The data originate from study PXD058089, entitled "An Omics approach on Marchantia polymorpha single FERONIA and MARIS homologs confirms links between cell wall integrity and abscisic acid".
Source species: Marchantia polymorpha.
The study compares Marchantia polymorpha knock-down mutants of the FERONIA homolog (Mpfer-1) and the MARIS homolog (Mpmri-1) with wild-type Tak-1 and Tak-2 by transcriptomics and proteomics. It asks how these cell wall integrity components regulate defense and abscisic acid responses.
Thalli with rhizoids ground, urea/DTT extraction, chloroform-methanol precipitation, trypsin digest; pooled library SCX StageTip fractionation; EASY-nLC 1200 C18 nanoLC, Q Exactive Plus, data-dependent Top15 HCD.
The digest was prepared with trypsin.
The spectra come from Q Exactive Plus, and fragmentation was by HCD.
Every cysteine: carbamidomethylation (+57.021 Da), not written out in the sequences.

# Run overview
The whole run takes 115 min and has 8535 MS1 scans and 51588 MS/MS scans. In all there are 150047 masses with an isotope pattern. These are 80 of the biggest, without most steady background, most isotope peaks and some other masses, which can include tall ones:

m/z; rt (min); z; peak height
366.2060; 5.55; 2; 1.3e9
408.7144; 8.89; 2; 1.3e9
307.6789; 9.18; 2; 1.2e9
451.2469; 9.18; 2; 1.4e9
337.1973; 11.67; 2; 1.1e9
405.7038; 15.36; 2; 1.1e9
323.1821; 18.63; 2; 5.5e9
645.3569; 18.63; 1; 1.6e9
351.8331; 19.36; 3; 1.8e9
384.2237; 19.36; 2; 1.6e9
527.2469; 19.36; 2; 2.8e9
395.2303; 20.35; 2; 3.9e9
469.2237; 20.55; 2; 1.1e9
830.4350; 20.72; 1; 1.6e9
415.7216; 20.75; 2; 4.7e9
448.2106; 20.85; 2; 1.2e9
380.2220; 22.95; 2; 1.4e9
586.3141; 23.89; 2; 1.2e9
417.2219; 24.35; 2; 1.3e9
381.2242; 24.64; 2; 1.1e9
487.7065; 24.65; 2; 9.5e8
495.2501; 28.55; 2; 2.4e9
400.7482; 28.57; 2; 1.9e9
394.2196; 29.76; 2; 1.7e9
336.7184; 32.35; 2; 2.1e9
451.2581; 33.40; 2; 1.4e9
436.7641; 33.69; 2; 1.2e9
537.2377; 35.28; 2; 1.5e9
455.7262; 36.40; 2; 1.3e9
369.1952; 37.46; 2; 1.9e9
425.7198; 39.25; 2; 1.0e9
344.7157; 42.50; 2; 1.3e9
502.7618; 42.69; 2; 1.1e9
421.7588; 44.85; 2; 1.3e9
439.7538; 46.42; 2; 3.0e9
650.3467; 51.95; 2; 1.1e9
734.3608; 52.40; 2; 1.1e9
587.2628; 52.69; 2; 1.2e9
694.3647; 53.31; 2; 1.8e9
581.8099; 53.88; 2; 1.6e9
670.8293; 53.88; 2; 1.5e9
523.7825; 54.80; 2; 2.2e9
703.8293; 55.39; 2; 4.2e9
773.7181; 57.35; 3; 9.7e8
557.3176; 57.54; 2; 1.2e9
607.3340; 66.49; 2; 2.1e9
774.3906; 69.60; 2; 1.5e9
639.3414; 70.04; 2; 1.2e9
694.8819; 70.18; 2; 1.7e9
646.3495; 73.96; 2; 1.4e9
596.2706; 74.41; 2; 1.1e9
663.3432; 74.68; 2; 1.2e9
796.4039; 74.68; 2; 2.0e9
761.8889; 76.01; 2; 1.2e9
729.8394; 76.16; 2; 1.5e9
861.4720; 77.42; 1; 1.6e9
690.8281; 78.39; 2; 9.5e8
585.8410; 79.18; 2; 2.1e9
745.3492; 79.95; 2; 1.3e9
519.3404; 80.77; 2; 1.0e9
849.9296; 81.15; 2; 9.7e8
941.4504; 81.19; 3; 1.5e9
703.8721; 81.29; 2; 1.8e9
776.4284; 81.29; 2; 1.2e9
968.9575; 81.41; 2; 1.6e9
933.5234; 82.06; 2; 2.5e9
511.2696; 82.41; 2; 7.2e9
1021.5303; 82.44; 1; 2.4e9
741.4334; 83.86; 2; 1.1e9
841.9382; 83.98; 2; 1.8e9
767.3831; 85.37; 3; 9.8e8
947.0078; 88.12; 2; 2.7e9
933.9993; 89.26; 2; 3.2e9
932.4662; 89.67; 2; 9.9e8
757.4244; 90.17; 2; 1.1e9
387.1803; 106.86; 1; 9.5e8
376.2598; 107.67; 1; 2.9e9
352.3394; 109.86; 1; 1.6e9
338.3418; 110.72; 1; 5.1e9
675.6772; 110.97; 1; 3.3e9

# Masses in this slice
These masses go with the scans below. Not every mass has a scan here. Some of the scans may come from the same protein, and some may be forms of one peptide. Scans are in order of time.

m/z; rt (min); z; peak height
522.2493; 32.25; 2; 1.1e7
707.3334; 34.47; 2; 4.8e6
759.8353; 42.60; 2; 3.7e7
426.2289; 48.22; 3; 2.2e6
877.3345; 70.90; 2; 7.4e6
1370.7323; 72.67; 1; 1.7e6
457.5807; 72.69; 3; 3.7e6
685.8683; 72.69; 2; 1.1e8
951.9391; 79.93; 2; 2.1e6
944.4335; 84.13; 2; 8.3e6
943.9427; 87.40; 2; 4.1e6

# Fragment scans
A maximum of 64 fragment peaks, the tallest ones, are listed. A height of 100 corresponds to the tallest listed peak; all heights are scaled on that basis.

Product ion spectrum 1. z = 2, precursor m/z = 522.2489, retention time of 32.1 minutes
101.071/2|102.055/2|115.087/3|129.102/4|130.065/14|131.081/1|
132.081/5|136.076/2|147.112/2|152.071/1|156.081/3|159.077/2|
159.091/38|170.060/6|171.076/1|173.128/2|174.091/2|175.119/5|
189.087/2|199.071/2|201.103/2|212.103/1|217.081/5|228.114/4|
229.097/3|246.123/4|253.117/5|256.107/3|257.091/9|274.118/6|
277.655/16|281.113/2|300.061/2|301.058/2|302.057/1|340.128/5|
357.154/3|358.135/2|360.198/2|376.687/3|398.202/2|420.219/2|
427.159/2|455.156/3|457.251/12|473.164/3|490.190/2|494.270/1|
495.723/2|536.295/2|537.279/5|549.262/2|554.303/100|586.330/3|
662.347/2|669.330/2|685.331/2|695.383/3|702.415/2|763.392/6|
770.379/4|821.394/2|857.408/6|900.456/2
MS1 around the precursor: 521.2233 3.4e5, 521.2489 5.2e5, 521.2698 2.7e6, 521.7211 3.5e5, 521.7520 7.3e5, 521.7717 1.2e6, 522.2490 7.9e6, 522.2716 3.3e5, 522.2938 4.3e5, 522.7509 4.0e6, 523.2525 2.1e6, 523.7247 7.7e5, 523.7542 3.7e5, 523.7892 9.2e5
Putative IDs:
1. WSTDPPANR | 99%
Protein: glucan 1,3-beta-glucosidase (MARPO_0075s0023, A0A2R6WM16)
Peak assignments:
175.119,y1
360.198,y3
457.251,y4
554.303,y5
277.655,y5²⁺
669.330,y6
770.379,y7
857.408,y8
274.118,b2
490.190,b4
537.279,y5-NH3
376.687,y7-H2O²⁺
256.107,b2-H2O
357.154,b3-H2O
246.123,a2
171.076,int ST-H2O
189.087,int ST
199.071,int TD-H2O
217.081,int TD
159.091,imm. W

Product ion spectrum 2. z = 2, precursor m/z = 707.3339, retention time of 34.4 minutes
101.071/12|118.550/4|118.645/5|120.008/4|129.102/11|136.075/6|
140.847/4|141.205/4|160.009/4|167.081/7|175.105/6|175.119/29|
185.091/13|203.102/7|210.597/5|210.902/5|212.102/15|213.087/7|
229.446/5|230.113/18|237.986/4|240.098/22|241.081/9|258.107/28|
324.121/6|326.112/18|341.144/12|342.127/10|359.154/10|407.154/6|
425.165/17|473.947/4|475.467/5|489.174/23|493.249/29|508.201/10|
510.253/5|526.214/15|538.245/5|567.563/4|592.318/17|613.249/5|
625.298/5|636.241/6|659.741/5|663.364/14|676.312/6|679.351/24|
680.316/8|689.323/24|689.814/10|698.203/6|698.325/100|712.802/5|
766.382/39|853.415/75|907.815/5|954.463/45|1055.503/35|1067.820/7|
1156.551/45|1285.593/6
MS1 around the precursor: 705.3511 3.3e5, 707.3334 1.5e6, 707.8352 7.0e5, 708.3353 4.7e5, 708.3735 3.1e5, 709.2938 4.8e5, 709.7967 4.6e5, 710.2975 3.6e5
Putative IDs:
1. QETTTSSSVGNFR | 99%
Protein: RING-type E3 ubiquitin transferase (AXG93_773s1640, A0A176WA75)
Peak assignments:
175.119,y1
493.249,y4
592.318,y5
679.351,y6
766.382,y7
853.415,y8
954.463,y9
1055.503,y10
1156.551,y11
1285.593,y12
258.107,b2
359.154,b3
240.098,b2-H2O
241.081,b2-NH3
341.144,b3-H2O
342.127,b3-NH3
101.071,a1
230.113,a2
698.325,parent-H2O²⁺
175.105,int TT-CO
185.091,int TT-H2O
203.102,int TT

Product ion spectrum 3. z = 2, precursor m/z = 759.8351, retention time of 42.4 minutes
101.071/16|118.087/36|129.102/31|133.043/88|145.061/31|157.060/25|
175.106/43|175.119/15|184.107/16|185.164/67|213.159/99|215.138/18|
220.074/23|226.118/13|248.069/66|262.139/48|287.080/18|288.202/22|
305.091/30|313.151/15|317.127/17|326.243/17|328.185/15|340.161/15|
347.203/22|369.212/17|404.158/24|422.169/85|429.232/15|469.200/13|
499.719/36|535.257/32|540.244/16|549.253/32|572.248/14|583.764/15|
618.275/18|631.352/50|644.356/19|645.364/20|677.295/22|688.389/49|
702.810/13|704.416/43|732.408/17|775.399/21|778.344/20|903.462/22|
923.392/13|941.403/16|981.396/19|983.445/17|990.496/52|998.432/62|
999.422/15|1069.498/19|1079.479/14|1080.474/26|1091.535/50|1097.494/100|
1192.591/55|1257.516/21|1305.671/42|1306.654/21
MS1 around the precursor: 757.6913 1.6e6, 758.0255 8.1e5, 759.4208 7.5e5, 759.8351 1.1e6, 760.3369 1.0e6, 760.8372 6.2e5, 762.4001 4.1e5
Putative IDs:
1. NPQEAHTYGVCSGV | 99%
Protein: glucan 1,3-beta-glucosidase (MARPO_0075s0023, A0A2R6WM16)
Peak assignments:
118.087,y1
175.106,y2
262.139,y3
422.169,y4
702.810,y13²⁺
340.161,b3
469.200,b4
540.244,b5
677.295,b6
778.344,b7
941.403,b8
998.432,b9
499.719,b9²⁺
1097.494,b10
549.253,b10²⁺
1257.516,b11
404.158,y4-H2O
923.392,b8-H2O
981.396,b9-NH3
1079.479,b10-H2O
1080.474,b10-NH3
184.107,a2
1069.498,a10
287.080,int CSG-H2O
305.091,int CSG
317.127,int GVC
101.071,imm. Q
133.043,imm. C(cam)

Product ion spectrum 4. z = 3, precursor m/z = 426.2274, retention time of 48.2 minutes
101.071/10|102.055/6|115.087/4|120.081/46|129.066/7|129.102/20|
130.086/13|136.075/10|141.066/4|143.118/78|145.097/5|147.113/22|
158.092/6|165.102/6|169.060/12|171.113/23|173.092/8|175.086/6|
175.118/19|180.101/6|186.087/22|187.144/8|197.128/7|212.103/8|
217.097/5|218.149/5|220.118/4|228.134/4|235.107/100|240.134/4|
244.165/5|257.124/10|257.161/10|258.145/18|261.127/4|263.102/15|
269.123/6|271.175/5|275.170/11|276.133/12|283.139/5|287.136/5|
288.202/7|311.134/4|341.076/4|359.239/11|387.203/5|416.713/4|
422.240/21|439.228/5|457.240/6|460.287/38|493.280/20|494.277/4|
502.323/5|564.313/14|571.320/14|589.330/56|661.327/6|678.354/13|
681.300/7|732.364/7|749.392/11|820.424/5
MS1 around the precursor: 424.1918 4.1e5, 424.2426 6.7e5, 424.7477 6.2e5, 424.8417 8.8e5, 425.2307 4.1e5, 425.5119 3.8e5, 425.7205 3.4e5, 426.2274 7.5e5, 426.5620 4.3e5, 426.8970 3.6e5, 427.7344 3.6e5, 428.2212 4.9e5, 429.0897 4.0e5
Putative IDs:
1. GLGQTAANAAFQK | 99%
Protein: glucan 1,3-beta-glucosidase (MARPO_0075s0023, A0A2R6WM16)
Peak assignments:
147.113,y1
275.170,y2
422.240,y3
493.280,y4
564.313,y5
678.354,y6
749.392,y7
820.424,y8
171.113,b2
228.134,b3
457.240,b5
129.102,y1-H2O
130.086,y1-NH3
257.161,y2-H2O
258.145,y2-NH3
661.327,y6-NH3
732.364,y7-NH3
439.228,b5-H2O
143.118,a2
257.124,int AAN
269.123,int GQT-H2O
287.136,int GQT
101.071,imm. Q
120.081,imm. F

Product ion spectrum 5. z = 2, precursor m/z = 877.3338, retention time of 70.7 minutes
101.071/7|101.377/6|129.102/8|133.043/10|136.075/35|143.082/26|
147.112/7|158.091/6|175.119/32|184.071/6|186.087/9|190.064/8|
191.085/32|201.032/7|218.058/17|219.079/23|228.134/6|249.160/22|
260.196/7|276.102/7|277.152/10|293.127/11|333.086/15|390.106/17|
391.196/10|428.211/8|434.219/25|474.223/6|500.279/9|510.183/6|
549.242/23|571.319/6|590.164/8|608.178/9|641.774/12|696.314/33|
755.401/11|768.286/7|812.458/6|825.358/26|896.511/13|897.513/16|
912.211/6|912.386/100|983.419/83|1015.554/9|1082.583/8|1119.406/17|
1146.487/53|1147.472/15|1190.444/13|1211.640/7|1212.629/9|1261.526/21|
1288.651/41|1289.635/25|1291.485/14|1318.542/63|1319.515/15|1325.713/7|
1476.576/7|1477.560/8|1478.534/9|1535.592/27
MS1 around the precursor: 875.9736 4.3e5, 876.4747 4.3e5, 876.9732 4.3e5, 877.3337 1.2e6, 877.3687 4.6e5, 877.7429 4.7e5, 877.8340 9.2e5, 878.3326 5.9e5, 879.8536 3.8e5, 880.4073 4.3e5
Putative IDs:
1. SMGCGDYASEFDCVR | 99%
Protein: glucan 1,3-beta-glucosidase (MARPO_0075s0023, A0A2R6WM16)
Peak assignments:
175.119,y1
434.219,y3
549.242,y4
696.314,y5
825.358,y6
912.386,y7
983.419,y8
1146.487,y9
1261.526,y10
1318.542,y11
1535.592,y13
768.286,y13²⁺
219.079,b2
276.102,b3
608.178,b6
158.091,y1-NH3
590.164,b6-H2O
191.085,a2
190.064,int GC-CO
218.058,int GC
333.086,int CGD
390.106,int GCGD
133.043,imm. C(cam)
136.075,imm. Y

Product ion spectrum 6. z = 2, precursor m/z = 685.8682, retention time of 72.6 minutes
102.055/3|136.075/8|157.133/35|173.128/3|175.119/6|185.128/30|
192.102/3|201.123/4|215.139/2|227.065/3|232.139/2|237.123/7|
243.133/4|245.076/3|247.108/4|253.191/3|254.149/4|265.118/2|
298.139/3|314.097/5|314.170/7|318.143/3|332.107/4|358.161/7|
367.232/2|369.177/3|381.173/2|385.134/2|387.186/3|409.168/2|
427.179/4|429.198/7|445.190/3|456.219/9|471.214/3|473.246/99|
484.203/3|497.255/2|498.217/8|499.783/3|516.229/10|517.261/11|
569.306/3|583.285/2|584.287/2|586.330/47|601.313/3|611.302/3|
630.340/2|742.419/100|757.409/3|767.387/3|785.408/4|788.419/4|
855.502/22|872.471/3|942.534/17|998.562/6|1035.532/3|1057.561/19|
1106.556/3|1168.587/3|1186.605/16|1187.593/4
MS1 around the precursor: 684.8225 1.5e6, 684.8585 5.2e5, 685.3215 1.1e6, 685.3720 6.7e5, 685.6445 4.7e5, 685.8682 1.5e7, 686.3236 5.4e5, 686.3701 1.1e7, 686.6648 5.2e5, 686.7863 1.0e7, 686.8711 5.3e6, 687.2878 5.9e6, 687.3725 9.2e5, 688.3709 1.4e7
Putative IDs:
1. ALEDSLGVIPSNR | 99%
Protein: glucan 1,3-beta-glucosidase (MARPO_0075s0023, A0A2R6WM16)
Peak assignments:
175.119,y1
473.246,y4
586.330,y5
742.419,y7
855.502,y8
942.534,y9
1057.561,y10
1186.605,y11
185.128,b2
314.170,b3
429.198,b4
516.229,b5
785.408,b8
456.219,y4-NH3
569.306,y5-NH3
1168.587,y11-H2O
498.217,b5-H2O
611.302,b6-H2O
767.387,b8-H2O
157.133,a2
757.409,a8
173.128,int SL-CO
201.123,int SL
215.139,int LE-CO
227.065,int ED-H2O
243.133,int LE
245.076,int ED
314.097,int EDS-H2O
332.107,int EDS
358.161,int LED
367.232,int GVIP
445.190,int LEDS
102.055,imm. E

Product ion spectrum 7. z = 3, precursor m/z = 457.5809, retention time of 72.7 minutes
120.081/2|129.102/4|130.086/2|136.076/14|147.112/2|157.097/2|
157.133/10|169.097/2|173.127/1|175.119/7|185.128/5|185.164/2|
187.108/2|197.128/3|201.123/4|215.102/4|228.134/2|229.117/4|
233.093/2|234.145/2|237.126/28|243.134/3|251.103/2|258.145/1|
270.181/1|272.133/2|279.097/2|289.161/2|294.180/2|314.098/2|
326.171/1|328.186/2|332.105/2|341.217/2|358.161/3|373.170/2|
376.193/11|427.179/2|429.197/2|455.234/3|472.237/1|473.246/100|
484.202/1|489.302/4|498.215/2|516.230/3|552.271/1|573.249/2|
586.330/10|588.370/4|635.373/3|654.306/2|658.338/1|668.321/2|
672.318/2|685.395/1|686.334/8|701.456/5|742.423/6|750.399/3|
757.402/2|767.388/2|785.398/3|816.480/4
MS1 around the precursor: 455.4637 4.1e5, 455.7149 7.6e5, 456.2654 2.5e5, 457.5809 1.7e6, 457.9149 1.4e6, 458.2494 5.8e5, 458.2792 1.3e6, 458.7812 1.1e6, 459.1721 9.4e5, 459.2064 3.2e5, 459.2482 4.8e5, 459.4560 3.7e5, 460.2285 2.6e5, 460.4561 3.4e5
The same neutral mass as scan 6, in a different charge state and at about the same time. Recurring here: scan 6's b2, b4, b5, b8, y1, y4, y5 and y7.
Putative IDs:
1. ALEDSLGVIPSNR | 99%
Protein: glucan 1,3-beta-glucosidase (MARPO_0075s0023, A0A2R6WM16)
Peak assignments:
175.119,y1
289.161,y2
376.193,y3
473.246,y4
237.126,y4²⁺
586.330,y5
685.395,y6
742.423,y7
185.128,b2
429.197,b4
516.230,b5
686.334,b7
785.398,b8
272.133,y2-NH3
455.234,y4-H2O
498.215,b5-H2O
668.321,b7-H2O
767.388,b8-H2O
157.133,a2
658.338,a7
757.402,a8
129.102,int GV-CO
157.097,int GV
173.127,int SL-CO
201.123,int SL
243.134,int LE
258.145,int SLG
270.181,int LGV
314.098,int EDS-H2O
332.105,int EDS
358.161,int LED
373.170,int DSLG
Likely also present: VDLVAALSK (2+), giving y1 147.112, b2 215.102, y2 234.145, b3 328.186, y5 489.302, y6 588.370, y7 701.456, y8 816.480

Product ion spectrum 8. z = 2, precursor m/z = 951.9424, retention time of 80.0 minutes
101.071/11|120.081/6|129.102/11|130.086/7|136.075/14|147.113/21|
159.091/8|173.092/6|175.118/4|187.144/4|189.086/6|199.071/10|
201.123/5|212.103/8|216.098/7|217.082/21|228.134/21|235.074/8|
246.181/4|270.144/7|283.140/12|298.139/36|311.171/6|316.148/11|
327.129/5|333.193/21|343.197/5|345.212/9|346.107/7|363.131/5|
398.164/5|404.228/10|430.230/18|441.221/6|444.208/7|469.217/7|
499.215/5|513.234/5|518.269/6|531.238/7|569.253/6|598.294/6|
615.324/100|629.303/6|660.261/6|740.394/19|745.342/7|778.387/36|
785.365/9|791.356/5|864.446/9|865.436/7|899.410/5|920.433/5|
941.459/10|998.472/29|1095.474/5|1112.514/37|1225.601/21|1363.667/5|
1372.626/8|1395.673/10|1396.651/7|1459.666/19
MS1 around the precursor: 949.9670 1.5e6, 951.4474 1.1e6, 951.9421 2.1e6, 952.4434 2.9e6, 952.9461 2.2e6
Putative IDs:
1. DTVQSM[Oxidation]LNGYYPNAWK | 99%
Protein: glucan 1,3-beta-glucosidase (MARPO_0075s0023, A0A2R6WM16)
Peak assignments:
147.113,y1
333.193,y2
404.228,y3
518.269,y4
615.324,y5
778.387,y6
998.472,y8
1112.514,y9
1225.601,y10
1372.626,y11
1459.666,y12
217.082,b2
316.148,b3
444.208,b4
531.238,b5
791.356,b7
129.102,y1-H2O
130.086,y1-NH3
598.294,y5-NH3
1395.673,y12-CH4SO
785.365,y13-H2O²⁺
199.071,b2-H2O
298.139,b3-H2O
513.234,b5-H2O
660.261,b6-H2O
189.086,a2
201.123,int TV
212.103,int PN
216.098,int QS
228.134,int VQ
235.074,int SM[Oxidation]
283.140,int PNA
363.131,int QSM[Oxidation]
469.217,int PNAW
101.071,imm. Q
136.075,imm. Y
159.091,imm. W

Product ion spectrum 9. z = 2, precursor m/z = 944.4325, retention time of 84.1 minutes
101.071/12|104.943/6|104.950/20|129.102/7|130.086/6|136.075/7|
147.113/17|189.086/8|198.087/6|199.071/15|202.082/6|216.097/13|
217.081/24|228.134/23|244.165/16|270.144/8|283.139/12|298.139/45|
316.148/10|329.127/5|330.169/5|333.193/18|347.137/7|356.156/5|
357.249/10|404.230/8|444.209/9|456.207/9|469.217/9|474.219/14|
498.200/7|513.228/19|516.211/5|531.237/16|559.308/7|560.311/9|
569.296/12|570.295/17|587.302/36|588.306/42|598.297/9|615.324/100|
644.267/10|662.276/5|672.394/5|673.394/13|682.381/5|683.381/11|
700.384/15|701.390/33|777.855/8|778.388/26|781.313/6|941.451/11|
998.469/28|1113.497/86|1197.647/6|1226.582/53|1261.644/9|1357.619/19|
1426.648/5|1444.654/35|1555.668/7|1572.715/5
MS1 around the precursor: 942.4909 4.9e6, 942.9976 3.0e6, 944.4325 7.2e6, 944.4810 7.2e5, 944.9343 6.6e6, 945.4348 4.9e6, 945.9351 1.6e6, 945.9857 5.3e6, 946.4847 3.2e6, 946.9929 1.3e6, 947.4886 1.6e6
Against scan 8, this peptide measures about 15.02 Da lighter. The peaks in common include that scan's b4, b5, y1, y2, y3, y5, y6 and y8. Moved by the same mass: scan 8's y11 to 1357.619, y12 to 1444.654.
Putative IDs:
1. DTVQSMLN[Deamidated]GYYPNAWK | 99%
Protein: glucan 1,3-beta-glucosidase (MARPO_0075s0023, A0A2R6WM16)
Peak assignments:
147.113,y1
333.193,y2
404.230,y3
615.324,y5
778.388,y6
941.451,y7
998.469,y8
1113.497,y9
1226.582,y10
1357.619,y11
1444.654,y12
1572.715,y13
217.081,b2
316.148,b3
444.209,b4
531.237,b5
662.276,b6
1555.668,b14
129.102,y1-H2O
130.086,y1-NH3
598.297,y5-NH3
1426.648,y12-H2O
777.855,y13-H2O²⁺
199.071,b2-H2O
298.139,b3-H2O
513.228,b5-H2O
644.267,b6-H2O
189.086,a2
198.087,int QS-H2O
216.097,int QS
228.134,int VQ
283.139,int PNA
329.127,int QSM-H2O
347.137,int QSM
469.217,int PNAW
101.071,imm. Q
136.075,imm. Y

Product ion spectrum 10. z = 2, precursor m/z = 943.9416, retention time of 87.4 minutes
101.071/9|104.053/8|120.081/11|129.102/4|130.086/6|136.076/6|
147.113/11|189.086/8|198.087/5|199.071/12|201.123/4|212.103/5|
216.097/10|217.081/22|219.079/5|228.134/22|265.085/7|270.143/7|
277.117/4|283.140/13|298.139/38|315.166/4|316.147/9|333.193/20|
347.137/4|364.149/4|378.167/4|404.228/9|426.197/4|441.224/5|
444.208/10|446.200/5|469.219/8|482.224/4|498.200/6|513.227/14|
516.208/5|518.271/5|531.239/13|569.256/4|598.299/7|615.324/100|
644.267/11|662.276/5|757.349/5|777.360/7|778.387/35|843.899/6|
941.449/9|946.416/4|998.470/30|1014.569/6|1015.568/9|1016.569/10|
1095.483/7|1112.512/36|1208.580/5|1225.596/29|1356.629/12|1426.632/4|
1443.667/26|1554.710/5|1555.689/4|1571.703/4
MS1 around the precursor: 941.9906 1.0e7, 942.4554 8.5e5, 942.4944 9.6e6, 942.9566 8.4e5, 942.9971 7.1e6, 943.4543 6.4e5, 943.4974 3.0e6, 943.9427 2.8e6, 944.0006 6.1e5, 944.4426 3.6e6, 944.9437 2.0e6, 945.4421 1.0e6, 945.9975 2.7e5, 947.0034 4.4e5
Against scan 9, this peptide measures about 0.98 Da lighter. The peaks in common include that scan's b6, y1, y2, y3, y5, y6, y7 and y8. Moved by the same mass: scan 9's y9 to 1112.512, y10 to 1225.596, y11 to 1356.629, y12 to 1443.667.
Putative IDs:
1. DTVQSMLNGYYPNAWK | 99%
Protein: glucan 1,3-beta-glucosidase (MARPO_0075s0023, A0A2R6WM16)
Peak assignments:
147.113,y1
333.193,y2
404.228,y3
518.271,y4
615.324,y5
778.387,y6
941.449,y7
998.470,y8
1112.512,y9
1225.596,y10
1356.629,y11
1443.667,y12
217.081,b2
316.147,b3
444.208,b4
531.239,b5
662.276,b6
129.102,y1-H2O
130.086,y1-NH3
598.299,y5-NH3
1095.483,y9-NH3
1208.580,y10-NH3
1426.632,y12-NH3
777.360,y13-H2O²⁺
199.071,b2-H2O
298.139,b3-H2O
426.197,b4-H2O
513.227,b5-H2O
644.267,b6-H2O
757.349,b7-H2O
189.086,a2
198.087,int QS-H2O
201.123,int TV
212.103,int PN
216.097,int QS
219.079,int SM
228.134,int VQ
283.140,int PNA
315.166,int VQS
347.137,int QSM
446.200,int YPNA
469.219,int PNAW
498.200,int NGYY
101.071,imm. Q
104.053,imm. M
136.076,imm. Y

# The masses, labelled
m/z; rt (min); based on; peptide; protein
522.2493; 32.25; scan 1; WSTDPPANR; glucan 1,3-beta-glucosidase (A0A2R6WM16)
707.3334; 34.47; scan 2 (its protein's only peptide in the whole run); QETTTSSSVGNFR; RING-type E3 ubiquitin transferase (A0A176WA75) (rests on one peptide)
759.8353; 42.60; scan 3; NPQEAHTYGVCSGV; glucan 1,3-beta-glucosidase (A0A2R6WM16)
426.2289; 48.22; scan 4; GLGQTAANAAFQK; glucan 1,3-beta-glucosidase (A0A2R6WM16)
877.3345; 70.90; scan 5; SMGCGDYASEFDCVR; glucan 1,3-beta-glucosidase (A0A2R6WM16)
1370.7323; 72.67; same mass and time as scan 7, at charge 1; ALEDSLGVIPSNR; glucan 1,3-beta-glucosidase (A0A2R6WM16)
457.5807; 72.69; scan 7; ALEDSLGVIPSNR; glucan 1,3-beta-glucosidase (A0A2R6WM16)
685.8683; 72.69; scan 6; ALEDSLGVIPSNR; glucan 1,3-beta-glucosidase (A0A2R6WM16)
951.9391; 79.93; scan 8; DTVQSM[Oxidation]LNGYYPNAWK; glucan 1,3-beta-glucosidase (A0A2R6WM16)
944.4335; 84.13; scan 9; DTVQSMLN[Deamidated]GYYPNAWK; glucan 1,3-beta-glucosidase (A0A2R6WM16)
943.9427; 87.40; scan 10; DTVQSMLNGYYPNAWK; glucan 1,3-beta-glucosidase (A0A2R6WM16)

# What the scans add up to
- Scans 1, 3, 4, 5, 6, 7, 8, 9 and 10: 6 peptides of glucan 1,3-beta-glucosidase (MARPO_0075s0023, A0A2R6WM16). These scans cover residues 35-62, 196-211, 215-227, 264-272 and 367-380 of its 380 residues.